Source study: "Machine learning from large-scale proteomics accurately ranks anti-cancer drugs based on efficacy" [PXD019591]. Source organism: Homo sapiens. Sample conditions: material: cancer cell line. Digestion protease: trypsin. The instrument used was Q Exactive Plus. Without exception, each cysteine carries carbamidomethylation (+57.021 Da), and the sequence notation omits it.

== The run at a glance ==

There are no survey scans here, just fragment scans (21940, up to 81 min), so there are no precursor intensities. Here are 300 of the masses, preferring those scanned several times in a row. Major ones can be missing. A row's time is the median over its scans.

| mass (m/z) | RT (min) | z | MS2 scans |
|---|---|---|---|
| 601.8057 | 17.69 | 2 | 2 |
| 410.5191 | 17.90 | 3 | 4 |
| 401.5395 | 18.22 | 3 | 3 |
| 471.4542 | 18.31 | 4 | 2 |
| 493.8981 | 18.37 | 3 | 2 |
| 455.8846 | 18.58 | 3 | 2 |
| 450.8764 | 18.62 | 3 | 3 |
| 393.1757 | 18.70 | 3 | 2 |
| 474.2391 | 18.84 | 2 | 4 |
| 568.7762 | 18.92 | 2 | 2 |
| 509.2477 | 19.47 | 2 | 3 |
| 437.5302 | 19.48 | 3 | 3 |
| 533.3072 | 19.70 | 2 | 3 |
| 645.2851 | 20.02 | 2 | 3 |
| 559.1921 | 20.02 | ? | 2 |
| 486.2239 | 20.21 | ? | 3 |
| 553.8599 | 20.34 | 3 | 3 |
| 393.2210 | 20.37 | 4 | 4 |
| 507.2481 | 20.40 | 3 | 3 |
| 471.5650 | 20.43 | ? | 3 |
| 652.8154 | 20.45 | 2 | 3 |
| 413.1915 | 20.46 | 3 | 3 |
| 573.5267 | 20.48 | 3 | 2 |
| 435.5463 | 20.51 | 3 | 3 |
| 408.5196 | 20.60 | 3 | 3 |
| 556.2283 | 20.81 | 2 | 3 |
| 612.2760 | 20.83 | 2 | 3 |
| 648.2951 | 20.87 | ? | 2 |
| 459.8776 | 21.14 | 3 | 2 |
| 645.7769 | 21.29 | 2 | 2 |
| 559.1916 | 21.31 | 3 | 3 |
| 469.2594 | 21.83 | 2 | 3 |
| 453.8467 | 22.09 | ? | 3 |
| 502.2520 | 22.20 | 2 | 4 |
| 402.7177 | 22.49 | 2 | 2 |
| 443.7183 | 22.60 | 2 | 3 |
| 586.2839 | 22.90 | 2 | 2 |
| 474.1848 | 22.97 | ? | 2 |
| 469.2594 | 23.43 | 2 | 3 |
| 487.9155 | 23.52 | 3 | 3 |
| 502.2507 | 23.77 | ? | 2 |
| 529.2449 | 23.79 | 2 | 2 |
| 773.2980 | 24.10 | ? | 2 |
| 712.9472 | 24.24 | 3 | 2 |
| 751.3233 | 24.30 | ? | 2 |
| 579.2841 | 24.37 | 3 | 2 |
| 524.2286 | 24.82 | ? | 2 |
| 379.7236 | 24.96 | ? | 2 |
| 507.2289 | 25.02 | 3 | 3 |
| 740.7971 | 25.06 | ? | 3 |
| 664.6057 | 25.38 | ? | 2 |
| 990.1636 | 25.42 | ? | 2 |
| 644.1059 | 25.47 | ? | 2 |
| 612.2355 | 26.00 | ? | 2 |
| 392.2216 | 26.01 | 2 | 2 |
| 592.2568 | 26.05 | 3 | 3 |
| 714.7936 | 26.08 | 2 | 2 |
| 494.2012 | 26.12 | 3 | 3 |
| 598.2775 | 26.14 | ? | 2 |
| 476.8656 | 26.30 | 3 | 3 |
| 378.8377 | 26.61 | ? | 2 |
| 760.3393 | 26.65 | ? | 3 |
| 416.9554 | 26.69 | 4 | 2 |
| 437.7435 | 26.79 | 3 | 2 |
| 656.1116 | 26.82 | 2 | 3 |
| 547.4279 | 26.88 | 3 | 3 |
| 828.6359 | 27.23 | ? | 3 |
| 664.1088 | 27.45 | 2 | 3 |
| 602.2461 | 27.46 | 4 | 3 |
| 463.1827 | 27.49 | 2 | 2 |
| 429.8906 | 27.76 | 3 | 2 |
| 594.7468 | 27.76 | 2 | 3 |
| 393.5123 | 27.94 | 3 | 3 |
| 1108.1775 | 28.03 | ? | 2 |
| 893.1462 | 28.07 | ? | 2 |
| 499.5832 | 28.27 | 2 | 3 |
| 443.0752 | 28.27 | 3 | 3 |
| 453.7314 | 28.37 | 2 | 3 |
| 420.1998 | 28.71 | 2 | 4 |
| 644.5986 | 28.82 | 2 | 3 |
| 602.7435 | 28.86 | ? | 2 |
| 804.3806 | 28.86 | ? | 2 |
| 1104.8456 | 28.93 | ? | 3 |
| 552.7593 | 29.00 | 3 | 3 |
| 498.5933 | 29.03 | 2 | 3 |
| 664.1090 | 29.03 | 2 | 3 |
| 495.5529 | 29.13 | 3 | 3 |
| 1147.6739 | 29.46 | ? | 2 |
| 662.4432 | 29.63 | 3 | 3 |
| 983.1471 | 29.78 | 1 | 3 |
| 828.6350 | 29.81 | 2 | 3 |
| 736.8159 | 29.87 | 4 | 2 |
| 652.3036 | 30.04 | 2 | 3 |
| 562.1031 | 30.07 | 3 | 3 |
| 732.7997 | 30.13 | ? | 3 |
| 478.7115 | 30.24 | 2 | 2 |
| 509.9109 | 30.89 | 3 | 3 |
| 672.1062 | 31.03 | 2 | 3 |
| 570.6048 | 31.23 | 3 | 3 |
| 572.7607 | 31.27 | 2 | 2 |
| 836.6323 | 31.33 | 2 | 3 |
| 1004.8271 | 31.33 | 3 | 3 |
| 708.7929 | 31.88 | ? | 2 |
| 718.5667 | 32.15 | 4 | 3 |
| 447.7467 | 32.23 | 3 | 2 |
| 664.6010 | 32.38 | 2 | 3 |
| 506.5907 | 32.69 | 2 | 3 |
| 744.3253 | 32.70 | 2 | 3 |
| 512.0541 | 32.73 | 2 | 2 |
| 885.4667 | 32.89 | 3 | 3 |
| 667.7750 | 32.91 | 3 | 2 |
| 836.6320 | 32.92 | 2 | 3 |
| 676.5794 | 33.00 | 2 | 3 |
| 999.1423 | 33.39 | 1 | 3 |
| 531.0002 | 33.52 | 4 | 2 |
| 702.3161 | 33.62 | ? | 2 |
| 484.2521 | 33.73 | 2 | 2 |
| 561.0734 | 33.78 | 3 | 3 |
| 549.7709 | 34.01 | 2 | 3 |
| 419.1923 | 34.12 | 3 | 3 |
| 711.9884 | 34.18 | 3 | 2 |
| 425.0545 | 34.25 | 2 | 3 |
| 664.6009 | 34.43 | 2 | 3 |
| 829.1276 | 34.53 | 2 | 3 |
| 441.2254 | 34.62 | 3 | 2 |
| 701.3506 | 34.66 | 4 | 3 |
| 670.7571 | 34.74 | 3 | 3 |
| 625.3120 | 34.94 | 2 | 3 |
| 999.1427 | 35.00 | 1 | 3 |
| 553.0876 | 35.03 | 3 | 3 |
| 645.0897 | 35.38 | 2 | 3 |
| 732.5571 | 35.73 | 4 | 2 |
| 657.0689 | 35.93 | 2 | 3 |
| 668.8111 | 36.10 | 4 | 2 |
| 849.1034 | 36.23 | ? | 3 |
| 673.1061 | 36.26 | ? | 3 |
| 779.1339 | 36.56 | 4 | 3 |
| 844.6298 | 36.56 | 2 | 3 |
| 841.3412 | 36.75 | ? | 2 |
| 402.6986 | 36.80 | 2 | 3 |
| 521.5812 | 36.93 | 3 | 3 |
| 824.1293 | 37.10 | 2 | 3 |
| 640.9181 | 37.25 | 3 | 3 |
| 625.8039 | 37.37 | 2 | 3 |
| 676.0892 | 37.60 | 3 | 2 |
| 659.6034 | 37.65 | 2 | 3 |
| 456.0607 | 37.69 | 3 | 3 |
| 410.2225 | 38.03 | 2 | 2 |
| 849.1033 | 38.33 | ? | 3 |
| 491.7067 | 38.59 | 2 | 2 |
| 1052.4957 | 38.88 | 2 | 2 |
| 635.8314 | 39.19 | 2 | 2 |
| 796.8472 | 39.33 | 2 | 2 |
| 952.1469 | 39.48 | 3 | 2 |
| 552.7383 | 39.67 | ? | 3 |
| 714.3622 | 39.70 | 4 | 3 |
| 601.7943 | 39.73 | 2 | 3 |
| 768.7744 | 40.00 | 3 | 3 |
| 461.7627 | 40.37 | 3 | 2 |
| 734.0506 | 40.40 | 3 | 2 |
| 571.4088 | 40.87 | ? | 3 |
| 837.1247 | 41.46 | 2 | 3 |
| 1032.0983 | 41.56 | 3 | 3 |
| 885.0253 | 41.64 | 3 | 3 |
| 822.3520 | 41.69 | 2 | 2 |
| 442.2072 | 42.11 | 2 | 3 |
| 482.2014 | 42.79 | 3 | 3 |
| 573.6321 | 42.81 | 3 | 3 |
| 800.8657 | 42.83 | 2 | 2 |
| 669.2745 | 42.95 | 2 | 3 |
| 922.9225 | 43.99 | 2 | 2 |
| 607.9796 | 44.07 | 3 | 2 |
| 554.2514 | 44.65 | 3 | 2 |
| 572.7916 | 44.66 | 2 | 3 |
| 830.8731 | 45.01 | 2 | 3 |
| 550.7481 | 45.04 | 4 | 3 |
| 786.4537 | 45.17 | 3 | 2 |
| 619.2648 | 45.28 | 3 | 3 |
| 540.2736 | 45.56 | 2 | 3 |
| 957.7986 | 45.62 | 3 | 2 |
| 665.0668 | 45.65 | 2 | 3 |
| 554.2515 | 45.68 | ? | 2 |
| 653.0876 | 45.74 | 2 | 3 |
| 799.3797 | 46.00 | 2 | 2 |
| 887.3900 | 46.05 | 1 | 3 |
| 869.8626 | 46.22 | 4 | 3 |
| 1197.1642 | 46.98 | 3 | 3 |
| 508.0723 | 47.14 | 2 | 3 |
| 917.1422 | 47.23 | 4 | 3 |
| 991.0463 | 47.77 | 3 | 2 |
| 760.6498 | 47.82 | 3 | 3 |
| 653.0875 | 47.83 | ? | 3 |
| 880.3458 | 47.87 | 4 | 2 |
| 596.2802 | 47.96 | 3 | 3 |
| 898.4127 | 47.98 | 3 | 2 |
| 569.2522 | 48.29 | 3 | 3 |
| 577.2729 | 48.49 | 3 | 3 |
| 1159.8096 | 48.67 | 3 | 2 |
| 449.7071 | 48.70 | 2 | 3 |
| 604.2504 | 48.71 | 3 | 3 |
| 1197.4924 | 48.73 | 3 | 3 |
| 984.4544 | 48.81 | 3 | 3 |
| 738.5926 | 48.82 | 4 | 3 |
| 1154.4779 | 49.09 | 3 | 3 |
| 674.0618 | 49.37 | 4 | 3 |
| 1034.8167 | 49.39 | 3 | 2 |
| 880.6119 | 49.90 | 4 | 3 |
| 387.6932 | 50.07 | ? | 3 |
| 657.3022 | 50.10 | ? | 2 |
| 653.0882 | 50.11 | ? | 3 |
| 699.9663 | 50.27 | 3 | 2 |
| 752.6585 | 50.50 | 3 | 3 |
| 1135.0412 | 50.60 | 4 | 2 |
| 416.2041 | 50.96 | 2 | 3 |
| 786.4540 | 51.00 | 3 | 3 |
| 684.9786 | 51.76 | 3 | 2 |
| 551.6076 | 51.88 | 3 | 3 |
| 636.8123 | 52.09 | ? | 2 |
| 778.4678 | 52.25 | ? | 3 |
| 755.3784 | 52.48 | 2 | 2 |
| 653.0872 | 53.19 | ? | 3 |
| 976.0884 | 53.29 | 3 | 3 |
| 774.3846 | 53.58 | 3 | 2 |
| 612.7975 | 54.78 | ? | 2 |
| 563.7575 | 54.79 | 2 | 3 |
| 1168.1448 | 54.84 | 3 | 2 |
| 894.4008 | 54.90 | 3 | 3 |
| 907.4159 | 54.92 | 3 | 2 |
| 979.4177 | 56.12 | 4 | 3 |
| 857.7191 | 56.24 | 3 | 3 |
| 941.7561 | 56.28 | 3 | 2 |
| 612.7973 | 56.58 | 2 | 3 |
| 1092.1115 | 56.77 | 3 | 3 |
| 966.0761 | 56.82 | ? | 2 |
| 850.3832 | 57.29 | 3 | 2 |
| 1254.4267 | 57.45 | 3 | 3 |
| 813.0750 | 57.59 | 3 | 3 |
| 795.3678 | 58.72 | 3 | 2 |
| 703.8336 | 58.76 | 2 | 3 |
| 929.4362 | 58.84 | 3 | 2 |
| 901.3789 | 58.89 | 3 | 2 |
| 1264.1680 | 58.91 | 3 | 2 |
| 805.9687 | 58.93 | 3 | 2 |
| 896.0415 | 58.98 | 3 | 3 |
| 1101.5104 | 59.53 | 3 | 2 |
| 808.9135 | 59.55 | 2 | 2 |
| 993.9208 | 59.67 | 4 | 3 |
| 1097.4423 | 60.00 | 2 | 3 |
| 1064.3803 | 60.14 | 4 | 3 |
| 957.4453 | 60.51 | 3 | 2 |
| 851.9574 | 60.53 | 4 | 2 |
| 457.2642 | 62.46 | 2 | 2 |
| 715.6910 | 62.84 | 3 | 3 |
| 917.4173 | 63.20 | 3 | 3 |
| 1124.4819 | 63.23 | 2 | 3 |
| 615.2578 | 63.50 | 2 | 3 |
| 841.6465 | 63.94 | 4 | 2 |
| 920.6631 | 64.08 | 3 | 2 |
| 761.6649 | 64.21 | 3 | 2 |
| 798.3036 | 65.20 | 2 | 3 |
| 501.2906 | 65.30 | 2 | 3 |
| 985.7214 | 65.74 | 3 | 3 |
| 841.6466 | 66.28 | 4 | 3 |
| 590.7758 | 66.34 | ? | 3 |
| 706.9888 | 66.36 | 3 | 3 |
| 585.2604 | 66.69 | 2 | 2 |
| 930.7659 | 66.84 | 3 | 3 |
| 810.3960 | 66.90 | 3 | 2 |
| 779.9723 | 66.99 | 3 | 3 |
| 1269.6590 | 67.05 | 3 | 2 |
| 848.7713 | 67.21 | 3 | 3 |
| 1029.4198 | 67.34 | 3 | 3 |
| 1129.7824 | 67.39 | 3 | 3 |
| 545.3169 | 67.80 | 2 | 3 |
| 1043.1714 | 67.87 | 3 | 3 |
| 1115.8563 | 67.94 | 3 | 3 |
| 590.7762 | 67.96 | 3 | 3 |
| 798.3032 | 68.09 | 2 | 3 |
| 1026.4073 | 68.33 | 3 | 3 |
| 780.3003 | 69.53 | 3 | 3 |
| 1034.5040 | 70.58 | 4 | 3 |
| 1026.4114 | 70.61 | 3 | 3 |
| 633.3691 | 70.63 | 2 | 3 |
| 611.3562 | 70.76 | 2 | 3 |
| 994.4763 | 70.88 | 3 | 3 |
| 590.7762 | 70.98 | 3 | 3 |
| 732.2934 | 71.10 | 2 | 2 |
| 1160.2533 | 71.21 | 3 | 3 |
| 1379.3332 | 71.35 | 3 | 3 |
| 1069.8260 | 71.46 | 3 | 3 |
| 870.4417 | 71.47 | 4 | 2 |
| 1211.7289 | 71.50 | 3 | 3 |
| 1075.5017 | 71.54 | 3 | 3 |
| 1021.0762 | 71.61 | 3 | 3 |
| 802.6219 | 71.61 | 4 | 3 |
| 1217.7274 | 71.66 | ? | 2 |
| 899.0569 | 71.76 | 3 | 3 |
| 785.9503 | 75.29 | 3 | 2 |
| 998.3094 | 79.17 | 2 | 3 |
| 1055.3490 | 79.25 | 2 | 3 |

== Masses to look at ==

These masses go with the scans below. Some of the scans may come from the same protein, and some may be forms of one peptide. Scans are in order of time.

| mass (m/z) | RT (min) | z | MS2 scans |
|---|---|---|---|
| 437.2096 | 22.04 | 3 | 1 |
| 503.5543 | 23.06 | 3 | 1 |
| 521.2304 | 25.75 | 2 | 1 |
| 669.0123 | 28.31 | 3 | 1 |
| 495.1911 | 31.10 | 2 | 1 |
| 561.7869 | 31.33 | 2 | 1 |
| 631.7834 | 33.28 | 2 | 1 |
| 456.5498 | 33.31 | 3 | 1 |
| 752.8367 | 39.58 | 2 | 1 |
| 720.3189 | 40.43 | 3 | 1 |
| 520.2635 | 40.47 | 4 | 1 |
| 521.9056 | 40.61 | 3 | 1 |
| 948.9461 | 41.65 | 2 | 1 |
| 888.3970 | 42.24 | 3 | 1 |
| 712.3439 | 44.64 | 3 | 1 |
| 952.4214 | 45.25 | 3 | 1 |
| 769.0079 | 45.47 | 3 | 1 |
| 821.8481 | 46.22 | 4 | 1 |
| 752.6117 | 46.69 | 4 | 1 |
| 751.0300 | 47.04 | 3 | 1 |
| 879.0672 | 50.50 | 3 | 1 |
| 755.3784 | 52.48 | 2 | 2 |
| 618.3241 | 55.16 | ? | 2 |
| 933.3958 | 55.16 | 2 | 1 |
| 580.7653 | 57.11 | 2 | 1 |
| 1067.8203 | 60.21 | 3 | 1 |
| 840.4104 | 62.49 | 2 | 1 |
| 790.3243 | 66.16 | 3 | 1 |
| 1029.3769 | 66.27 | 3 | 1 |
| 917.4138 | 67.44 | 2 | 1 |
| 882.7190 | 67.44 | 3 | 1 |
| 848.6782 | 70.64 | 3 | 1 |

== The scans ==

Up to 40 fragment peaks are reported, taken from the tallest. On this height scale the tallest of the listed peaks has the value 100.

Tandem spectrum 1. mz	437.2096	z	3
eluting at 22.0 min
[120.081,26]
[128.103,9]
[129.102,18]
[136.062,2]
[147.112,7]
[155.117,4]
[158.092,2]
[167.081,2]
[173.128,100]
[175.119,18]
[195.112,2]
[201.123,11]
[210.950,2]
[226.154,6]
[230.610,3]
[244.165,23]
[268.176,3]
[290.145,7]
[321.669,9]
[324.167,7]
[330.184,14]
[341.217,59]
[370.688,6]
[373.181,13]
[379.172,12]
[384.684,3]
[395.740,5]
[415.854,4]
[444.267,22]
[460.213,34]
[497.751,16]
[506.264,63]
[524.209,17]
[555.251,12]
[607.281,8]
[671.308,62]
Fragment assignments: y1 = 147.112, y2 = 244.165, y3 = 341.217, y9^2 = 555.251, b2 = 201.123, y1-H2O = 129.102, y2-H2O = 226.154, y9-H3PO4^2 = 506.264, a2 = 173.128, internal PP = 195.112
Matches:
* TVNSTRET[+79.9663]PPK 75%
* TVNS[+79.9663]TRETPPK 15%
* TVNST[+79.9663]RETPPK 5%

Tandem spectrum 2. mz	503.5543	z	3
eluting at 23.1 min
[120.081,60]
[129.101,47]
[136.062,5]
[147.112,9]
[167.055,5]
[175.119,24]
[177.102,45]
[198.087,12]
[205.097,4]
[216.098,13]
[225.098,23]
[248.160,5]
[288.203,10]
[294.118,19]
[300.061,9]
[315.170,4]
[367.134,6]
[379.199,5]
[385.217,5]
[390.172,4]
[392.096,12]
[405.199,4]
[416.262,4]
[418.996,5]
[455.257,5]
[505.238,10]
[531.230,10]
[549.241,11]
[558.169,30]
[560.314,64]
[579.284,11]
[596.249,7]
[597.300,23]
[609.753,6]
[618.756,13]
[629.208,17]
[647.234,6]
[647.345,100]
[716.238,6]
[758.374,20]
Fragment assignments: y1 = 175.119, y2 = 288.203, y3 = 416.262, y5 = 560.314, y6 = 647.345, b2 = 225.098, b3 = 392.096, y6-H2O^2 = 315.170, y7-NH3 = 758.374, y7-H2O^2 = 379.199, b3-H3PO4 = 294.118, b5-H2O = 558.169, b6-H3PO4 = 549.241, b6-H2O = 629.208, b7-H2O = 716.238, internal SQ-H2O = 198.087, internal SQ = 216.098
Matches:
* SHS[+79.9663]PSASQSGSQLR 98%

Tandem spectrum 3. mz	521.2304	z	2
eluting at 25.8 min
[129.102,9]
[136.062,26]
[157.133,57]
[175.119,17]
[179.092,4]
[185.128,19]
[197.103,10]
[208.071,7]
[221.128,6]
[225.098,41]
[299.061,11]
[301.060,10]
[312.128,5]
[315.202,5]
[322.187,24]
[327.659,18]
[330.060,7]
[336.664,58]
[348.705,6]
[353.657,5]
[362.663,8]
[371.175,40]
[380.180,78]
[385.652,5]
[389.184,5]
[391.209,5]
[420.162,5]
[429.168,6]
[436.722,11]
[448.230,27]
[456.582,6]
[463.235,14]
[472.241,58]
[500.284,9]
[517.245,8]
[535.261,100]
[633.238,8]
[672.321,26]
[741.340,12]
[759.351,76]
Fragment assignments: y1 = 175.119, y2 = 322.187, y5 = 633.238, y6^2 = 385.652, y7^2 = 429.168, b2 = 185.128, y4-H3PO4 = 448.230, y6-H3PO4 = 672.321, y6-H3PO4^2 = 336.664, y7-H3PO4 = 759.351, y7-H3PO4^2 = 380.180, y7-H2O^2 = 420.162, y8-H3PO4^2 = 436.722, b4-H2O = 391.209, b6-H2O = 535.261, a2 = 157.133, p-H3PO4^2 = 472.241, internal SH-CO = 197.103, internal SH = 225.098, internal SHS = 312.128
Matches:
* AISHSGS[+79.9663]FR 95%

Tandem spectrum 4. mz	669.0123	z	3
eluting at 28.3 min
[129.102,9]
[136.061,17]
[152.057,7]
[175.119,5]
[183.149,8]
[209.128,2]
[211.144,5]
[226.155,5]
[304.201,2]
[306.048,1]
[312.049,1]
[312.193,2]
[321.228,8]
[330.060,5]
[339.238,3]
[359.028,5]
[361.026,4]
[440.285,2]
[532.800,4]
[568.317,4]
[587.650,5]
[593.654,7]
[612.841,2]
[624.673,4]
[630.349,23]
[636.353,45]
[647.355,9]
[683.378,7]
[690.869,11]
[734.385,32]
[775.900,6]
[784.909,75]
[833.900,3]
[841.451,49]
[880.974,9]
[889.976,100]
Fragment assignments: y1 = 175.119, y15^2 = 833.900, b2 = 226.155, b3 = 339.238, b4 = 440.285, b12^2 = 612.841, y9-H3PO4^2 = 532.800, y10-H3PO4^2 = 568.317, y12-H3PO4^2 = 647.355, y13-H3PO4^2 = 690.869, y14-H3PO4^2 = 734.385, y15-H3PO4^2 = 784.909, y16-H3PO4^2 = 841.451, y17-H3PO4^2 = 889.976, b2-NH3 = 209.128, b3-H2O = 321.228, b7-H2O = 683.378, p-H3PO4^3 = 636.353, internal PL-CO = 183.149, internal PL = 211.144, internal PLT = 312.193
Matches:
* KPLTSSSAAPQRPIS[+79.9663]TQR 70%
* KPLTSSSAAPQRPIST[+79.9663]QR 25%

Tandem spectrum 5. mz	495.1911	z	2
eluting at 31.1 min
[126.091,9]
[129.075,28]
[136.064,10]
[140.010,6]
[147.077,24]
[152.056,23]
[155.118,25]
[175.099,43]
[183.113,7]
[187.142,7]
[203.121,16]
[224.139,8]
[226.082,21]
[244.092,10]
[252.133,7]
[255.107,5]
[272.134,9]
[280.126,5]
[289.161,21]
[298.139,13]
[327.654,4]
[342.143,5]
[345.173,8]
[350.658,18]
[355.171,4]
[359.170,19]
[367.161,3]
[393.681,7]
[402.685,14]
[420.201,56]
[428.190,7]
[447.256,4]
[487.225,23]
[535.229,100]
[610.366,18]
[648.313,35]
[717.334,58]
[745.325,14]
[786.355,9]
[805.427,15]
Fragment assignments: y2 = 289.161, y3 = 420.201, y4 = 535.229, y5 = 648.313, y2-NH3 = 272.134, y6-H3PO4 = 717.334, y6-H3PO4^2 = 359.170, y7-H3PO4^2 = 402.685, b3-H3PO4 = 244.092, a2 = 147.077
Matches:
* SSS[+79.9663]LDMNR 95%

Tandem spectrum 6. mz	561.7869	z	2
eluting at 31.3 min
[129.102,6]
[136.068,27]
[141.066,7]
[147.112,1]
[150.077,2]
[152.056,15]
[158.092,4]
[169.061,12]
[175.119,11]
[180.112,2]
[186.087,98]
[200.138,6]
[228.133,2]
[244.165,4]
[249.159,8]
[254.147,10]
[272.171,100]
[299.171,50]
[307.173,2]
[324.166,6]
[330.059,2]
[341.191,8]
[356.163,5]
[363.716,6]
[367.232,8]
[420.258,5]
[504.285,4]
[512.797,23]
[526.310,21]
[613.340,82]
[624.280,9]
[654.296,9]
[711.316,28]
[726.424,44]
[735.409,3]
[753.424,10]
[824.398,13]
Fragment assignments: y1 = 175.119, y2 = 272.171, y5 = 624.280, y6 = 711.316, y6^2 = 356.163, y7 = 824.398, b2 = 186.087, b3 = 299.171, y3-H3PO4 = 341.191, y5-H3PO4 = 526.310, y6-H3PO4 = 613.340, y6-H3PO4^2 = 307.173, y7-H3PO4 = 726.424, y7-H3PO4^2 = 363.716, y8-H3PO4^2 = 420.258, b2-NH3 = 169.061, b8-H3PO4 = 753.424, a2 = 158.092, p-H3PO4^2 = 512.797, internal NL-CO = 200.138, internal NL = 228.133
Matches:
* ANLLSGKS[+79.9663]PR 99%

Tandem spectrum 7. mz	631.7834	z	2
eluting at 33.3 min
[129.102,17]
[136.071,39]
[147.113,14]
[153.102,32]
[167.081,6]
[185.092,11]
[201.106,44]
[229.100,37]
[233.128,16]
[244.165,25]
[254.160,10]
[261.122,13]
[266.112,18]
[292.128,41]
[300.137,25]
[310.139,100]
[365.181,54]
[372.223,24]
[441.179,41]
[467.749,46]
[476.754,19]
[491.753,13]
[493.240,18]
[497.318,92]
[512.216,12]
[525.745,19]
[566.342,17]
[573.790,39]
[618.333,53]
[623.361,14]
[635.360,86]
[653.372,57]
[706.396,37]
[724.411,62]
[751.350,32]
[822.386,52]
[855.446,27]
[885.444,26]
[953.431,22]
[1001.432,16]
Fragment assignments: y1 = 147.113, y2 = 244.165, y4 = 497.318, y6 = 751.350, y7 = 822.386, y8 = 953.431, y9^2 = 525.745, b3 = 310.139, b4 = 441.179, b5 = 512.216, y1-H2O = 129.102, y5-H3PO4 = 566.342, y6-H3PO4 = 653.372, y7-H3PO4 = 724.411, y8-H3PO4 = 855.446, y9-H3PO4^2 = 476.754, b3-H2O = 292.128, a2 = 185.092, internal PM-CO = 201.106, internal PM = 229.100, internal PR = 254.160, internal PMA = 300.137
Matches:
* [-17.0265]-QTPMASS[+79.9663]PRPK 98%

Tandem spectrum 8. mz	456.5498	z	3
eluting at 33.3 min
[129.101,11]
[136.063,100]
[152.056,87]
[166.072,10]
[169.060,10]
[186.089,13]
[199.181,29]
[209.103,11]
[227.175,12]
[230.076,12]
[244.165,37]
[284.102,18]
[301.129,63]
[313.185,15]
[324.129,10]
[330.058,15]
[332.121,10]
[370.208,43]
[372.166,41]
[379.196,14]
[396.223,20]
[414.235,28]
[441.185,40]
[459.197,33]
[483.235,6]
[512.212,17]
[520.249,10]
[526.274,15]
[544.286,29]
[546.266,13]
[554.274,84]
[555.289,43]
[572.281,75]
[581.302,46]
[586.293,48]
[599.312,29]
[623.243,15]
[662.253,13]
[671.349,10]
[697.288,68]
Fragment assignments: y2 = 244.165, y4 = 512.212, y6 = 697.288, b2 = 301.129, b3 = 372.166, b4 = 459.197, b5 = 572.281, b6 = 671.349, y1-H2O = 129.101, y3-H3PO4 = 313.185, y4-H3PO4 = 414.235, y5-NH3 = 623.243, y6-H3PO4 = 599.312, b4-H2O = 441.185, b5-H2O = 554.274, a5 = 544.286, internal HA = 209.103
Matches:
* YHASLVGQTS[+79.9663]PK 98%

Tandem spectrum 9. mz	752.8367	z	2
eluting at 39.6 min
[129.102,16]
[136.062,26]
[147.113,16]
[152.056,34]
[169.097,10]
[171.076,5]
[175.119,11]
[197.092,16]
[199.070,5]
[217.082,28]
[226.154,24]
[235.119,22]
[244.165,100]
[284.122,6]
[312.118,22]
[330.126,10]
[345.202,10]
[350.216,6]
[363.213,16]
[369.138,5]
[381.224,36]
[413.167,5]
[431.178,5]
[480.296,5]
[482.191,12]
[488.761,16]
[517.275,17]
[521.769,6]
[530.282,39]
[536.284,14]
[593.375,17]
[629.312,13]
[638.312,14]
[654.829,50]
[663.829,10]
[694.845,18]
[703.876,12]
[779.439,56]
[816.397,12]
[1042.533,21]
Fragment assignments: y1 = 147.113, y2 = 244.165, y3 = 381.224, y4 = 480.296, y5 = 593.375, y7 = 779.439, b3 = 330.126, b4 = 431.178, y1-H2O = 129.102, y2-H2O = 226.154, y3-H2O = 363.213, y9-H3PO4^2 = 488.761, b2-H2O = 197.092, b3-H2O = 312.118, b4-H2O = 413.167, internal LVH = 350.216
Matches:
* [+42.0106]-ATDTS[+79.9663]QGELVHPK 95%

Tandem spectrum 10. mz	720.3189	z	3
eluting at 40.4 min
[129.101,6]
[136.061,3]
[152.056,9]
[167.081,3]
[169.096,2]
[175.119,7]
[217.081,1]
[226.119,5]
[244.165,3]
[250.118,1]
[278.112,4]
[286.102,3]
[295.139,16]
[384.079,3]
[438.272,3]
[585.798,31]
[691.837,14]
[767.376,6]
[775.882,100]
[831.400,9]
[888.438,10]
Fragment assignments: y1 = 175.119, y9^2 = 585.798, y11^2 = 691.837, y13^2 = 775.882, y15^2 = 888.438, b2 = 217.081, b3 = 384.079, y13-NH3^2 = 767.376, y14-NH3^2 = 831.400, b3-H3PO4 = 286.102, internal PA = 169.096, internal PQ = 226.119
Matches:
* SES[+79.9663]PQPAPDWGSQRPFHR 85%

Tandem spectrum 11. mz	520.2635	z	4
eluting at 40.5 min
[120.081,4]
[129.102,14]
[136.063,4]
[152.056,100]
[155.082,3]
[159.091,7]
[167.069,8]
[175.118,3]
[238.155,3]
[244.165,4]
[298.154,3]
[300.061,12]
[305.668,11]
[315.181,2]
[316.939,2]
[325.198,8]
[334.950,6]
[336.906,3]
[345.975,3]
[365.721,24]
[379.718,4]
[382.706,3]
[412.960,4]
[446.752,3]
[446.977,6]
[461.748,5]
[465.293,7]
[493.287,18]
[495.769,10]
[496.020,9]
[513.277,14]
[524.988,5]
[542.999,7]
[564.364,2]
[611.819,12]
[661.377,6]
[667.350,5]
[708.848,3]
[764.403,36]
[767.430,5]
Fragment assignments: y1 = 175.118, y5 = 513.277, y6^2 = 305.668, y7 = 667.350, y8 = 764.403, y8^2 = 382.706, y9^2 = 446.752, y12^2 = 611.819, b3 = 325.198, b5 = 493.287, b7-H3PO4 = 661.377, b8-H3PO4^2 = 379.718, a5 = 465.293, p-H3PO4^4 = 495.769, immonium W = 159.091, p-H3PO4^4 isotope = 496.020
Matches:
* RPAPAVS[+79.9663]PGSWKPGPPGSPR 98%

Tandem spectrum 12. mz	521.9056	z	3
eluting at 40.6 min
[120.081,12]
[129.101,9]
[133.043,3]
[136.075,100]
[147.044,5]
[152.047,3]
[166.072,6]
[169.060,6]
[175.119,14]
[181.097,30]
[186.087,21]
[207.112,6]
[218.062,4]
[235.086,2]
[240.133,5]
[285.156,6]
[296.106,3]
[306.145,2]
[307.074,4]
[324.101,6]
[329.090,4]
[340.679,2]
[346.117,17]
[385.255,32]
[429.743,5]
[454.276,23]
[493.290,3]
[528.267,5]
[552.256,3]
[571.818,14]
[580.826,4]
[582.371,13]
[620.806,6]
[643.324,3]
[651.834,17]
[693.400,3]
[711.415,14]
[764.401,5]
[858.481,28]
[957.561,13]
Fragment assignments: y1 = 175.119, y3 = 385.255, y4 = 552.256, y5^2 = 340.679, y8^2 = 528.267, y10^2 = 620.806, b2 = 324.101, y4-H3PO4 = 454.276, y5-H3PO4 = 582.371, y6-H3PO4 = 711.415, y7-H3PO4 = 858.481, y7-H3PO4^2 = 429.743, y8-H3PO4 = 957.561, y10-H3PO4^2 = 571.818, y11-H3PO4^2 = 651.834, a2 = 296.106, internal GQ = 186.087, internal GQV = 285.156, internal CGQ = 346.117, immonium F = 120.081, immonium C(cam) = 133.043, immonium Y = 136.075
Matches:
* YCGQVFEKS[+79.9663]PLR 99%

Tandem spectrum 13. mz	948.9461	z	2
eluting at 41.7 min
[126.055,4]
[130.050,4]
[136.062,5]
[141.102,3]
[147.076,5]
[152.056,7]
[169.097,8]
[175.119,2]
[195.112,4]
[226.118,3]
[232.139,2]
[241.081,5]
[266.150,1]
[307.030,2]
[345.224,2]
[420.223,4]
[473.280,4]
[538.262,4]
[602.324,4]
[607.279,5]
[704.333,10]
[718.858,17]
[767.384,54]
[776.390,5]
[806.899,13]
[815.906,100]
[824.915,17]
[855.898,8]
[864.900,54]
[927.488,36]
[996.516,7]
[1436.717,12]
Fragment assignments: y1 = 175.119, y2 = 232.139, y3 = 345.224, y4 = 473.280, y5 = 602.324, y8 = 927.488, y15^2 = 864.900, b2 = 169.097, b3 = 266.150, y9-H3PO4 = 996.516, y13-H3PO4 = 1436.717, y13-H3PO4^2 = 718.858, y14-H3PO4^2 = 767.384, y15-H3PO4^2 = 815.906, y15-H2O^2 = 855.898, a2 = 141.102, internal PP = 195.112, internal PQ = 226.118, internal PPPQ = 420.223, internal PPQSQ = 538.262
Matches:
* PAPPPQSQS[+79.9663]PEVEQLGR 95%
* PAPPPQS[+79.9663]QSPEVEQLGR 5%

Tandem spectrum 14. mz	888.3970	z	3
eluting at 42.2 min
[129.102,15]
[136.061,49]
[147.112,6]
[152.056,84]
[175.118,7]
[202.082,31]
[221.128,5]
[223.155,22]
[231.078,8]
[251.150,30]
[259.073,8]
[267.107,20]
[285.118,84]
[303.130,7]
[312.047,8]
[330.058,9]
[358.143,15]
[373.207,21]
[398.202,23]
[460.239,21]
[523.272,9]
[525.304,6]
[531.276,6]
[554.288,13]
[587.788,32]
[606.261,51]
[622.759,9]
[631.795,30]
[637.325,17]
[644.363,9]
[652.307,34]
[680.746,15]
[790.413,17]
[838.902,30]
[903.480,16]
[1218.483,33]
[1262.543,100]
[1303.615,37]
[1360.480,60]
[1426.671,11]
Fragment assignments: y1 = 147.112, y3 = 373.207, y4 = 460.239, y5 = 531.276, y6 = 644.363, y9 = 903.480, b2 = 251.150, b5 = 637.325, y1-H2O = 129.102, b9-H3PO4^2 = 523.272, b10-H3PO4^2 = 587.788, b11-H3PO4 = 1303.615, b11-H3PO4^2 = 652.307, a2 = 223.155
Matches:
* HIKEEPLS[+79.9663]EEEPCTSTAIASPEK isolated at M+1 90%

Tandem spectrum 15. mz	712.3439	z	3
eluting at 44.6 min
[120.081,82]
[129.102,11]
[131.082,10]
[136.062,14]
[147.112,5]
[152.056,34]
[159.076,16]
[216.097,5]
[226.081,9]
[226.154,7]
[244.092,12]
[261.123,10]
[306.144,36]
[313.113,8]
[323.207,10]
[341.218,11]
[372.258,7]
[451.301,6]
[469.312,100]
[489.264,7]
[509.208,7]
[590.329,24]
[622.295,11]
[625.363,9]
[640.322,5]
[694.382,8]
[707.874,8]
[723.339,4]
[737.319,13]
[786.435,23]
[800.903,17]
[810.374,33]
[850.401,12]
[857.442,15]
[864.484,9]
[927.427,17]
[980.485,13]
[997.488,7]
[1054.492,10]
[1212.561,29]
Fragment assignments: y1 = 147.112, y3 = 372.258, y4 = 469.312, y6 = 723.339, y7 = 810.374, y9 = 980.485, b2 = 159.076, b3 = 306.144, b9 = 927.427, b12 = 1212.561, y1-H2O = 129.102, y4-H2O = 451.301, y6-H3PO4 = 625.363, a2 = 131.082, internal PK = 226.154, internal PPK = 323.207, immonium F = 120.081
Matches:
* TGFLGEHGQLDGLSSS[+79.9663]PPKK 90%
* TGFLGEHGQLDGLSS[+79.9663]SPPKK 5%

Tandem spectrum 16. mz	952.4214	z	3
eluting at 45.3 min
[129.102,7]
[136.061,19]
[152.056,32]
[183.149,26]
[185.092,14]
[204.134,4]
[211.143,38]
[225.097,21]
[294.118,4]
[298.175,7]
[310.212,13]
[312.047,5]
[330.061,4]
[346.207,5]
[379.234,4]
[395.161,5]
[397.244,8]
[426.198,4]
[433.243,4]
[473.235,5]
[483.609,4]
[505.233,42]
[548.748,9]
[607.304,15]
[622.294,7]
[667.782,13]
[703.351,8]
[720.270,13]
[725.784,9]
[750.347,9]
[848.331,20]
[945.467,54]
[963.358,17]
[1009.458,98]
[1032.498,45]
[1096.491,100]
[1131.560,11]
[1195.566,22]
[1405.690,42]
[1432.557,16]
Fragment assignments: y2 = 204.134, y4 = 346.207, y5 = 433.243, y7 = 607.304, y11 = 1009.458, y11^2 = 505.233, y12 = 1096.491, y12^2 = 548.748, y13 = 1195.566, y15 = 1405.690, y15^2 = 703.351, b2 = 225.097, b7 = 720.270, b8 = 848.331, b9 = 963.358, b14^2 = 725.784, y1-H2O = 129.102, y11-CH4SO = 945.467, y11-CH4SO^2 = 473.235, y12-CH4SO = 1032.498, y13-CH4SO = 1131.560, b3-H3PO4 = 294.118, b4-H3PO4 = 395.161, b7-H3PO4 = 622.294, b8-H3PO4 = 750.347, b14-H2O = 1432.557, internal PL-CO = 183.149, internal SP = 185.092, internal PL = 211.143, internal SPL = 298.175, internal PLV = 310.212, internal SPLV = 397.244
Matches:
* SHS[+79.9663]TGGLQDTGNQSPLVSPSAM[+15.9949]SSSAAGK 80%
* SHST[+79.9663]GGLQDTGNQSPLVSPSAM[+15.9949]SSSAAGK 20%

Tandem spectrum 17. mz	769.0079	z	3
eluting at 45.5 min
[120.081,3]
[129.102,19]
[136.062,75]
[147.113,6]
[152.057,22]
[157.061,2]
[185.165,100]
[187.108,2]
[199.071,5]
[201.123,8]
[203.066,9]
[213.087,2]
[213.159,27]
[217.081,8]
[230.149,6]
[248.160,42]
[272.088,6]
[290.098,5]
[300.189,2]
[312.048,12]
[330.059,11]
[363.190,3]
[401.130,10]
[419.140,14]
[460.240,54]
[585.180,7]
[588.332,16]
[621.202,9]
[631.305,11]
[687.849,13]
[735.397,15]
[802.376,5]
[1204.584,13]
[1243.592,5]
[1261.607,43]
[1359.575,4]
Fragment assignments: y1 = 147.113, y2 = 248.160, y3 = 363.190, y4 = 460.240, y5 = 588.332, y6 = 735.397, y12 = 1359.575, b2 = 213.159, b3 = 300.189, b6 = 631.305, y1-H2O = 129.102, y2-H2O = 230.149, y11-H3PO4 = 1204.584, y12-H3PO4 = 1261.607, y13-H3PO4^2 = 687.849, a2 = 185.165, internal SE-H2O = 199.071, internal IS = 201.123, internal SD = 203.066, internal PD = 213.087, internal SE = 217.081, internal SDS-H2O = 272.088, internal SDS = 290.098, internal SDSE = 419.140, immonium F = 120.081
Matches:
* VISDSESDIGGS[+79.9663]DVEFKPDTK 99%

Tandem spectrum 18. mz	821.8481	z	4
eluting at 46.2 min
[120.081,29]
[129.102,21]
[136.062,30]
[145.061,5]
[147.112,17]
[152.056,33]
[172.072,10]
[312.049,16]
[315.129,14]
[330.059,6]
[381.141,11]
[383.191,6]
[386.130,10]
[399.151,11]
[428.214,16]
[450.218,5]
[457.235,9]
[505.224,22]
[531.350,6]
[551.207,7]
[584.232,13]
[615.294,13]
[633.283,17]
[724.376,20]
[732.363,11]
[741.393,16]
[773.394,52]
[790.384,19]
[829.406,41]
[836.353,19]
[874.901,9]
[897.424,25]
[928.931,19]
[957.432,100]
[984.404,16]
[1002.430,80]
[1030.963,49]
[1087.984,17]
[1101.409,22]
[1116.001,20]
Fragment assignments: y1 = 147.112, y4 = 505.224, y5 = 633.283, y6 = 732.363, y7 = 829.406, y1-H2O = 129.102, b4-H2O = 399.151, b6-H2O = 584.232, immonium F = 120.081
Matches:
* EGETQGVAFEHESPADFQNSQS[+79.9663]PVQDQDK 25%
* EGETQGVAFEHES[+79.9663]PADFQNSQSPVQDQDK 25%
* EGETQGVAFEHESPADFQNS[+79.9663]QSPVQDQDK 5%
* EGET[+79.9663]QGVAFEHESPADFQNSQSPVQDQDK 5%

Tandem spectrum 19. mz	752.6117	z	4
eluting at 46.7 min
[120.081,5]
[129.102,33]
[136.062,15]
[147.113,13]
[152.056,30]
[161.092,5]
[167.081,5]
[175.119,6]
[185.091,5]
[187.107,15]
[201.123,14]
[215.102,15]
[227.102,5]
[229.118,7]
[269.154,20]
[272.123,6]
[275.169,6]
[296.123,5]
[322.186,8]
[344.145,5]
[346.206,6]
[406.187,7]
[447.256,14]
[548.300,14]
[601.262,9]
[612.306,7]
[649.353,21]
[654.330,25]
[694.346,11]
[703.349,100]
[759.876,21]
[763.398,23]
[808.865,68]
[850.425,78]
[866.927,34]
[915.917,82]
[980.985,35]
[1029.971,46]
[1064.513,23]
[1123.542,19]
Fragment assignments: y1 = 147.113, y2 = 275.169, y3 = 346.206, y4 = 447.256, y5 = 548.300, y6 = 649.353, y7 = 763.398, y8 = 850.425, y10 = 1064.513, b15^2 = 808.865, b17^2 = 915.917, b19^2 = 1029.971, y1-H2O = 129.102, b15-H3PO4^2 = 759.876, b17-H3PO4^2 = 866.927, b19-H3PO4^2 = 980.985, internal VS = 187.107, internal ID-CO = 201.123, internal DV = 215.102, internal PE = 227.102, internal ID = 229.118, internal EAA = 272.123, internal DLD = 344.145, internal PRDPID = 694.346
Matches:
* KAS[+79.9663]PEAASTPRDPIDVDLDVSNTTTAQK 70%
* KASPEAAST[+79.9663]PRDPIDVDLDVSNTTTAQK 10%
* KASPEAAS[+79.9663]TPRDPIDVDLDVSNTTTAQK 10%

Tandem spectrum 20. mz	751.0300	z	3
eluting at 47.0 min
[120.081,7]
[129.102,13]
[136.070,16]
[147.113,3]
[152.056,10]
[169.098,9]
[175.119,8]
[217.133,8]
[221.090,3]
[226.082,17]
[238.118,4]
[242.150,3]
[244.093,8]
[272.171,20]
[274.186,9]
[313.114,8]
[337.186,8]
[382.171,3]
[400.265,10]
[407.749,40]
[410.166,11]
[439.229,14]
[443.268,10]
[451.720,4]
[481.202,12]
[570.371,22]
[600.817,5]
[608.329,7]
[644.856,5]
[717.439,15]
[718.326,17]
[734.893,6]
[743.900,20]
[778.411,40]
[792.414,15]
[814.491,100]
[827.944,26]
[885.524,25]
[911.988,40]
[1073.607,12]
Fragment assignments: y1 = 175.119, y2 = 272.171, y3 = 400.265, y5 = 570.371, y6 = 717.439, y7 = 814.491, y7^2 = 407.749, y8 = 885.524, y8^2 = 443.268, y10 = 1073.607, y12^2 = 644.856, y14^2 = 743.900, b2 = 244.093, y14-H2O^2 = 734.893, y15-H3PO4^2 = 778.411, y16-H3PO4^2 = 827.944, y18-H3PO4^2 = 911.988, b2-H2O = 226.082, b3-H2O = 313.114, b4-H2O = 410.166, b5-H2O = 481.202, internal PA = 169.098, immonium F = 120.081
Matches:
* ENSPAVS[+79.9663]PTTNSTAPFGLKPR 95%

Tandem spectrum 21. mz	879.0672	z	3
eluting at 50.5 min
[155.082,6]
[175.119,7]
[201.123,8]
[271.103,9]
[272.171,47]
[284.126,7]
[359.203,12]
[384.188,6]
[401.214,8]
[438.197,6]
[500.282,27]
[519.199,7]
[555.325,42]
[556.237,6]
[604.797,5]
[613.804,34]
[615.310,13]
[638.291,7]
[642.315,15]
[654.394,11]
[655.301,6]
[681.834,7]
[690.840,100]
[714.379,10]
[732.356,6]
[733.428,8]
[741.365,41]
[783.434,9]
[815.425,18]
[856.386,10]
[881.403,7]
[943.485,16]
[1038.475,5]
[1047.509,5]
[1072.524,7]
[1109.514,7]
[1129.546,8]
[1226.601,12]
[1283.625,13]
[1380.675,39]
Fragment assignments: y1 = 175.119, y2 = 272.171, y3 = 401.214, y4 = 500.282, y5 = 615.310, y6 = 714.379, y7 = 815.425, y8 = 943.485, y9 = 1072.524, y10 = 1129.546, y11 = 1226.601, y11^2 = 613.804, y12 = 1283.625, y12^2 = 642.315, y13 = 1380.675, y13^2 = 690.840, y14^2 = 741.365, y11-H2O^2 = 604.797, y13-H2O^2 = 681.834, y14-H2O^2 = 732.356, b3-H3PO4 = 271.103, b4-H3PO4 = 384.188, b6-H3PO4 = 556.237, b9-H3PO4 = 856.386, internal PG = 155.082, internal SI = 201.123, internal PGE = 284.126, internal PGPGE = 438.197
Matches:
* S[+79.9663]NSIDGSNVTVTPGPGEQTVDVEPR 35%
* SNS[+79.9663]IDGSNVTVTPGPGEQTVDVEPR 30%
* SNSIDGS[+79.9663]NVTVTPGPGEQTVDVEPR 20%
* SNSIDGSNVT[+79.9663]VTPGPGEQTVDVEPR 5%

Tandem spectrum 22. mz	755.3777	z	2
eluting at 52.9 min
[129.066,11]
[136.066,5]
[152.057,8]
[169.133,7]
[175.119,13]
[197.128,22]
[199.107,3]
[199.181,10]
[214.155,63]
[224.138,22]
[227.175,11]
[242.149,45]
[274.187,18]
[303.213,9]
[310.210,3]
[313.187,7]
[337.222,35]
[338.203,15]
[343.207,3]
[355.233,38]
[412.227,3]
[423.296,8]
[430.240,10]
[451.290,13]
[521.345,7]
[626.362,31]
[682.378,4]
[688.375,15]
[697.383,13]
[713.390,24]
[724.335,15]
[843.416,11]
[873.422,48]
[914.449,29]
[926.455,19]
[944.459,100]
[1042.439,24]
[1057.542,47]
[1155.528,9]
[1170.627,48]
Fragment assignments: y1 = 175.119, y2 = 274.187, y6 = 724.335, y9 = 1042.439, y10 = 1155.528, b2 = 242.149, b3 = 355.233, y3-H3PO4 = 343.207, y4-H3PO4 = 430.240, y6-H3PO4 = 626.362, y7-H3PO4 = 713.390, y8-H3PO4 = 873.422, y9-H3PO4 = 944.459, y10-H3PO4 = 1057.542, y11-H3PO4 = 1170.627, b2-H2O = 224.138, b3-H2O = 337.222, b3-NH3 = 338.203, b4-NH3 = 451.290, b5-H2O = 521.345, a2 = 214.155, internal PV-CO = 169.133, internal PV = 197.128, internal IL-CO = 199.181, internal IL = 227.175
Matches:
* QILIACSPVSS[+79.9663]VR 85%
* QILIACSPVS[+79.9663]SVR 10%

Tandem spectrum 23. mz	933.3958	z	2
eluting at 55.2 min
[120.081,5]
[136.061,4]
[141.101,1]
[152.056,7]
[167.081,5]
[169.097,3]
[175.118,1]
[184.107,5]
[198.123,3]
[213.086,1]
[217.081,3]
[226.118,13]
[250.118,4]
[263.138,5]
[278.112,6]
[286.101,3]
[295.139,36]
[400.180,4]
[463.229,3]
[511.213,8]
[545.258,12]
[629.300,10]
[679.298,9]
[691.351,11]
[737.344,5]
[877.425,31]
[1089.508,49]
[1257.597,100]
Against scan 10, the neutral mass is about 293.16 Da lighter. The peaks in common include that scan's b2. Shifted by that mass, divided by the ion's charge: that scan's y11^2 to 545.258 (y9^2 here), y13^2 to 629.300 (y11^2 here).
Fragment assignments: y2 = 263.138, y6 = 691.351, y7 = 877.425, y9 = 1089.508, y9^2 = 545.258, y11 = 1257.597, y11^2 = 629.300, b2 = 217.081, b3-H3PO4 = 286.101, b5-H3PO4 = 511.213, b7-H3PO4 = 679.298, internal PA-CO = 141.101, internal PA = 169.097, internal PQ-CO = 198.123, internal PD = 213.086, internal PQ = 226.118, immonium F = 120.081
Matches:
* SES[+79.9663]PQPAPDWGSQRPF 90%

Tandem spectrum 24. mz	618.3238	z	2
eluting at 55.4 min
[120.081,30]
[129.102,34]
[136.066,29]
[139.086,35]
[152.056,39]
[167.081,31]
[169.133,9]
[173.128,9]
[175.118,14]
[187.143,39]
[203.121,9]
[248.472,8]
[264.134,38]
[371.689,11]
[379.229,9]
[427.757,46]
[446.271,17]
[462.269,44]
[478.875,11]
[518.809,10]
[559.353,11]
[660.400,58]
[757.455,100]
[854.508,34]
Fragment assignments: y1 = 175.118, y4 = 446.271, y5 = 559.353, y6 = 660.400, y7 = 757.455, y7^2 = 379.229, y8 = 854.508, y8^2 = 427.757, y9-H3PO4^2 = 462.269, y10-H3PO4^2 = 518.809, a2 = 187.143
Matches:
* TIS[+79.9663]PPTLGTLR 98%

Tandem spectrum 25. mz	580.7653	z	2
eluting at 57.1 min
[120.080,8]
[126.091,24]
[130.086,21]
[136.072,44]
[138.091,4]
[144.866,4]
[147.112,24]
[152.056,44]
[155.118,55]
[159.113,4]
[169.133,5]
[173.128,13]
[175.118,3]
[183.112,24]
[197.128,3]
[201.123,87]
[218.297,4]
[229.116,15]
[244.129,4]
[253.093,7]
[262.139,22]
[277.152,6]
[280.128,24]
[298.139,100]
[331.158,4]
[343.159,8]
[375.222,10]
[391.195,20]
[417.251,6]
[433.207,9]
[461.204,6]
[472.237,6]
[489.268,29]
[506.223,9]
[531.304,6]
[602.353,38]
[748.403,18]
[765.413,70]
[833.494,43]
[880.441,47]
Fragment assignments: y1 = 147.112, y2 = 262.139, y3 = 375.222, y4 = 489.268, y5 = 602.353, y6 = 765.413, y7 = 880.441, y1-NH3 = 130.086, y2-H2O = 244.129, y4-NH3 = 472.237, b2-H3PO4 = 183.112, b3-H3PO4 = 298.139, b4-H3PO4 = 461.204, a2 = 253.093, internal LD-CO = 201.123, internal LD = 229.116, internal YL = 277.152, internal NLD = 343.159, internal YLN = 391.195, internal DYLN = 506.223
Matches:
* S[+79.9663]LDYLNLDK 99%

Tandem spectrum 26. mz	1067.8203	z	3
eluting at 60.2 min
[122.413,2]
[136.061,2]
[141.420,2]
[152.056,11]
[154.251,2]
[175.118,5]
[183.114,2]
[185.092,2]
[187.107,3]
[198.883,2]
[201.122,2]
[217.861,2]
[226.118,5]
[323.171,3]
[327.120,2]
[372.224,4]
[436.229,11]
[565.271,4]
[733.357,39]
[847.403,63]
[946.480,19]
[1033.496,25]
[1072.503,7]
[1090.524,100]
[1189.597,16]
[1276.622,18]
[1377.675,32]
Fragment assignments: y1 = 175.118, y3 = 436.229, y4 = 565.271, y6 = 733.357, y7 = 847.403, y8 = 946.480, y9 = 1033.496, y10 = 1090.524, y11 = 1189.597, y12 = 1276.622, y13 = 1377.675, y10-H2O = 1072.503, internal SL-H2O = 183.114, internal SV = 187.107, internal SL = 201.122
Matches:
* T[+79.9663]EQGGAHFSVSSLAEGSVTSVGSVNPAENFR 25%
* TEQGGAHFS[+79.9663]VSSLAEGSVTSVGSVNPAENFR 20%
* TEQGGAHFSVS[+79.9663]SLAEGSVTSVGSVNPAENFR 15%
* TEQGGAHFSVSS[+79.9663]LAEGSVTSVGSVNPAENFR 15%

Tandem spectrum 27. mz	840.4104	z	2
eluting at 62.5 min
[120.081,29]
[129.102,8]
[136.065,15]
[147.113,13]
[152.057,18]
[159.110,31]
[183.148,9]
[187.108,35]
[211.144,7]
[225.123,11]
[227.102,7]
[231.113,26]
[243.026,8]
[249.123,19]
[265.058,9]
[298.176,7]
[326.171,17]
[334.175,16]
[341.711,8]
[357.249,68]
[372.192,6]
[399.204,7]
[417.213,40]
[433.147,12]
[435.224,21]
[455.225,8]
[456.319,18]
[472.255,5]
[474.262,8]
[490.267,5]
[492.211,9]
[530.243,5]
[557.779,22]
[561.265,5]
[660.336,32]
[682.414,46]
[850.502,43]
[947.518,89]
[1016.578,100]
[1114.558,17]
Fragment assignments: y1 = 147.113, y3 = 357.249, y4 = 456.319, y6 = 682.414, y8 = 850.502, y10 = 1114.558, y10^2 = 557.779, b2 = 187.108, b3 = 334.175, b4 = 435.224, y1-H2O = 129.102, y10-H3PO4 = 1016.578, b4-H2O = 417.213, internal PL-CO = 183.148, internal PL = 211.144, internal PE = 227.102, internal FT-H2O = 231.113, internal FT = 249.123, internal PS[+79.9663] = 265.058, internal PEV = 326.171, internal PS[+79.9663]PA = 433.147, immonium F = 120.081
Matches:
* SVFTMPS[+79.9663]PAPEVPLK 99%

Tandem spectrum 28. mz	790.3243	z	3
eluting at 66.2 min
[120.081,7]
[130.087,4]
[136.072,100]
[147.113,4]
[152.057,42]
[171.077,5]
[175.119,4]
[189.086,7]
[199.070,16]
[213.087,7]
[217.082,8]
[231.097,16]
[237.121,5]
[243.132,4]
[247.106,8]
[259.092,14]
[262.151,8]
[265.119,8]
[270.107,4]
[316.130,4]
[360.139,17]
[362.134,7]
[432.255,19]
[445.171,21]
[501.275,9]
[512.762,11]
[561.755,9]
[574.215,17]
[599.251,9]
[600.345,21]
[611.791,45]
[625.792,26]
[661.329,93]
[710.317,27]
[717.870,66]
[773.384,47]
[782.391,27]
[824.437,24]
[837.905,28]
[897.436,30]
Fragment assignments: y1 = 175.119, y2 = 262.151, y4 = 432.255, y5 = 599.251, y10^2 = 561.755, b2 = 217.082, y5-H3PO4 = 501.275, y6-H3PO4 = 600.345, y8-H3PO4 = 824.437, y10-H3PO4^2 = 512.762, y13-H3PO4^2 = 710.317, b2-H2O = 199.070, b3-H2O = 362.134, a2 = 189.086, internal TEE = 360.139
Matches:
* ESYTEEIVS[+79.9663]EAESHVS[+79.9663]GISR 85%

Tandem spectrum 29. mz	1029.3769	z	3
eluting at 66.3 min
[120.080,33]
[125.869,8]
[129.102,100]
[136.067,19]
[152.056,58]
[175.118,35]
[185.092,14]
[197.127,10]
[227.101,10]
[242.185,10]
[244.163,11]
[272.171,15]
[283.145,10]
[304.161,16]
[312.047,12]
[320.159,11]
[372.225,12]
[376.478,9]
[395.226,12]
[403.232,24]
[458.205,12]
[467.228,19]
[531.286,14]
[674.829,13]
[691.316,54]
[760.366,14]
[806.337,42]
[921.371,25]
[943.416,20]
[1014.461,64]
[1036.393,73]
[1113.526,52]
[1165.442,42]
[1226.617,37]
Fragment assignments: y1 = 175.118, y2 = 304.161, y3 = 403.232, y4 = 531.286, y5 = 691.316, y6 = 806.337, y7 = 921.371, y8 = 1036.393, y9 = 1165.442, b2 = 242.185, immonium F = 120.080
Matches:
* IKYFGFDDLS[+79.9663]ES[+79.9663]EDDEDDDCQVER 50%
* IKY[+79.9663]FGFDDLS[+79.9663]ESEDDEDDDCQVER 20%
* IKY[+79.9663]FGFDDLSES[+79.9663]EDDEDDDCQVER 20%

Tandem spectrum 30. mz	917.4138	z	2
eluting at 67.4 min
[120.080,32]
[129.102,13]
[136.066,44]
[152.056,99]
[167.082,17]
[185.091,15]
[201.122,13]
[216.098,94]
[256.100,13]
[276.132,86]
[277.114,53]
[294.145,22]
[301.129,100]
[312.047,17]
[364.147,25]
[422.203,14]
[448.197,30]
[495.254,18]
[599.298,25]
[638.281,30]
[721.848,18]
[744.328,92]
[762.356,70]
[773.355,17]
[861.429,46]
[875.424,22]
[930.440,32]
Fragment assignments: y2 = 294.145, b2 = 301.129, b3 = 448.197, b6 = 762.356, b7 = 861.429, y2-H2O = 276.132, y2-NH3 = 277.114, y3-NH3 = 364.147, y8-H3PO4 = 875.424, b8-H3PO4 = 930.440, b13-H3PO4^2 = 721.848, internal LS = 201.122, internal TN = 216.098, immonium F = 120.080
Matches:
* YHFSNLVS[+79.9663]PTNLSQF 85%

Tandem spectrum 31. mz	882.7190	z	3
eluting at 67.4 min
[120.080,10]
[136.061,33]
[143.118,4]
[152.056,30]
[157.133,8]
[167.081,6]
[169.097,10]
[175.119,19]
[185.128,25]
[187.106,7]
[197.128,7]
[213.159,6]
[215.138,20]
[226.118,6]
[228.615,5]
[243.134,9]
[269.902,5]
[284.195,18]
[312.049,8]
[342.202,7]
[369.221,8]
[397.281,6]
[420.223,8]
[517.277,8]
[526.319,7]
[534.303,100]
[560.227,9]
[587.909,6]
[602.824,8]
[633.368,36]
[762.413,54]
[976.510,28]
Fragment assignments: y1 = 175.119, y4 = 534.303, y5 = 633.368, y6 = 762.413, y8 = 976.510, b2 = 185.128, b3 = 284.195, b4 = 397.281, b5 = 526.319, y3-NH3 = 420.223, y4-NH3 = 517.277, a2 = 157.133, internal VP = 197.128, internal LV = 213.159, internal LE-CO = 215.138, internal LE = 243.134, internal VLE = 342.202
Matches:
* ALVLELCCNDES[+79.9663]GEDVEVPYVR 90%

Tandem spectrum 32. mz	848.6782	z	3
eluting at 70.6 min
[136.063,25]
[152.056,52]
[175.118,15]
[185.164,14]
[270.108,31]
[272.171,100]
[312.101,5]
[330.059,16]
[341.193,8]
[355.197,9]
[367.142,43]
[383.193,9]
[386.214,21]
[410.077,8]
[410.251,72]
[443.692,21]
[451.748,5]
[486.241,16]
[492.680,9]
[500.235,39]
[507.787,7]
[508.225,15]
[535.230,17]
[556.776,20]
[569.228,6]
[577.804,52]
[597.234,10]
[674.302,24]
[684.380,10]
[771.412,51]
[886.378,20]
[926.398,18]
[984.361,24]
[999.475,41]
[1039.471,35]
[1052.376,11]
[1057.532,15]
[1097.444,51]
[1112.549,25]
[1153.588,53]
Fragment assignments: y1 = 175.118, y2 = 272.171, y5 = 597.234, b4 = 508.225, b8 = 984.361, b8^2 = 492.680, b9 = 1097.444, y3-H3PO4 = 341.193, y10-H3PO4^2 = 569.228, b4-H3PO4 = 410.251, b6-H3PO4 = 674.302, b8-H3PO4 = 886.378, b8-H3PO4^2 = 443.692, b9-H3PO4 = 999.475, b9-H3PO4^2 = 500.235, b10-H3PO4 = 1112.549, b10-H3PO4^2 = 556.776
Matches:
* GRLT[+79.9663]PS[+79.9663]PDIIVLS[+79.9663]DNEASS[+79.9663]PR 90%

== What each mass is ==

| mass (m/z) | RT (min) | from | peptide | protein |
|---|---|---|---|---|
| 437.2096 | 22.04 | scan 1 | TVNSTRET[+79.9663]PPK (site uncertain) | HP1BP3 |
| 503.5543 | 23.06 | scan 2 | SHS[+79.9663]PSASQSGSQLR | LMO7 |
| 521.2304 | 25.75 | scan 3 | AISHSGS[+79.9663]FR | NAV3 |
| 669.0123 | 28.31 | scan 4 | KPLTSSSAAPQRPIS[+79.9663]TQR (site uncertain) | MAPRE1 |
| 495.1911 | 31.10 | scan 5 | SSS[+79.9663]LDMNR | REPS1 |
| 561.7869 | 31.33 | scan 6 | ANLLSGKS[+79.9663]PR | TCOF1 |
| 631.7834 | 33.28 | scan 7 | [-17.0265]-QTPMASS[+79.9663]PRPK | HP1BP3 |
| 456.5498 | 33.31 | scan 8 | YHASLVGQTS[+79.9663]PK | NOP58 |
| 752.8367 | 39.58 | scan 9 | [+42.0106]-ATDTS[+79.9663]QGELVHPK | HP1BP3 |
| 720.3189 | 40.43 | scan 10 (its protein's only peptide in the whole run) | SES[+79.9663]PQPAPDWGSQRPFHR | HAX1 (rests on one peptide) |
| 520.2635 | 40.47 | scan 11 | RPAPAVS[+79.9663]PGSWKPGPPGSPR | CHAMP1 |
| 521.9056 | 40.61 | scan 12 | YCGQVFEKS[+79.9663]PLR | RPL18A |
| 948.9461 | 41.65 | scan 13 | PAPPPQSQS[+79.9663]PEVEQLGR (site uncertain) | NUP98 |
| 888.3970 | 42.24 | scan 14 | HIKEEPLS[+79.9663]EEEPCTSTAIASPEK isolated at M+1 | NOP58 |
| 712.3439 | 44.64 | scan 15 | TGFLGEHGQLDGLSSS[+79.9663]PPKK (site uncertain) | UBXN7 |
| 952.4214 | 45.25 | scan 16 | SHS[+79.9663]TGGLQDTGNQSPLVSPSAM[+15.9949]SSSAAGK (site uncertain) | NAV3 |
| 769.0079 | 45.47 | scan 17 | VISDSESDIGGS[+79.9663]DVEFKPDTK | MSH6 |
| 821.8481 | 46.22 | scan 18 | EGETQGVAFEHESPADFQNSQS[+79.9663]PVQDQDK (only a guess) | RBM6, if the peptide is right |
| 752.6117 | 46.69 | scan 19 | KAS[+79.9663]PEAASTPRDPIDVDLDVSNTTTAQK (site uncertain) | a variant or close relative of PML |
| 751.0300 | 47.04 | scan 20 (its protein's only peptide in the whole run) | ENSPAVS[+79.9663]PTTNSTAPFGLKPR | LRCH1 (rests on one peptide) |
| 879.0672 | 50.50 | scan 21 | S[+79.9663]NSIDGSNVTVTPGPGEQTVDVEPR (site uncertain) | TRERF1 |
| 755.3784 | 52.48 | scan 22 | QILIACSPVSS[+79.9663]VR (site uncertain) | DNTTIP2 |
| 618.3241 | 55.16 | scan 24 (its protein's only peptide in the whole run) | TIS[+79.9663]PPTLGTLR | EXO1 (rests on one peptide) |
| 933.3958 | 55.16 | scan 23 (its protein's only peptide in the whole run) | SES[+79.9663]PQPAPDWGSQRPF | HAX1 (rests on one peptide) |
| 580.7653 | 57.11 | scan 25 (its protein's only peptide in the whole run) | S[+79.9663]LDYLNLDK | MACIR (rests on one peptide) |
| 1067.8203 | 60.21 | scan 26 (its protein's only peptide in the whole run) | T[+79.9663]EQGGAHFSVSSLAEGSVTSVGSVNPAENFR (only a guess) | XRCC5, if the peptide is right (rests on one peptide) |
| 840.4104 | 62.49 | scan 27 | SVFTMPS[+79.9663]PAPEVPLK | NUP98 |
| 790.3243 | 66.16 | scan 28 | ESYTEEIVS[+79.9663]EAESHVS[+79.9663]GISR | DNTTIP2 |
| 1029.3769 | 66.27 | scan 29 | IKYFGFDDLS[+79.9663]ES[+79.9663]EDDEDDDCQVER (site uncertain) | WAPL |
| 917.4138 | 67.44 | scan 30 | YHFSNLVS[+79.9663]PTNLSQF | NAV3 |
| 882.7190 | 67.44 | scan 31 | ALVLELCCNDES[+79.9663]GEDVEVPYVR | UBA1 |
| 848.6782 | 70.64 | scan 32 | GRLT[+79.9663]PS[+79.9663]PDIIVLS[+79.9663]DNEASS[+79.9663]PR | GATAD2B |

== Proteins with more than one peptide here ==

- Scans 1, 7 and 9: 3 peptides of Heterochromatin protein 1-binding protein 3 (HP1BP3, Q5SSJ5). These scans cover residues 2-14, 44-54 and 150-160 of its 553 residues.
- Scans 3, 16 and 30: 3 peptides of Neuron navigator 3 (NAV3, Q8IVL0). These scans cover residues 1446-1489 and 1530-1538 of its 2385 residues.
- Scans 8 and 14: 2 peptides of Nucleolar protein 58 (NOP58, Q9Y2X3). These scans cover residues 342-353 and 495-517 of its 529 residues.
- Scans 10 and 23: 2 peptides of HCLS1-associated protein X-1 (HAX1, O00165). These scans cover residues 151-168 of its 279 residues.
- Scans 13 and 27: 2 peptides of Nuclear pore complex protein Nup98-Nup96 (NUP98, P52948). These scans cover residues 926-942 and 1093-1107 of its 1817 residues.
- Scans 22 and 28: 2 peptides of Deoxynucleotidyltransferase terminal-interacting protein 2 (DNTTIP2, Q5QJE6). These scans cover residues 111-123 and 133-152 of its 756 residues.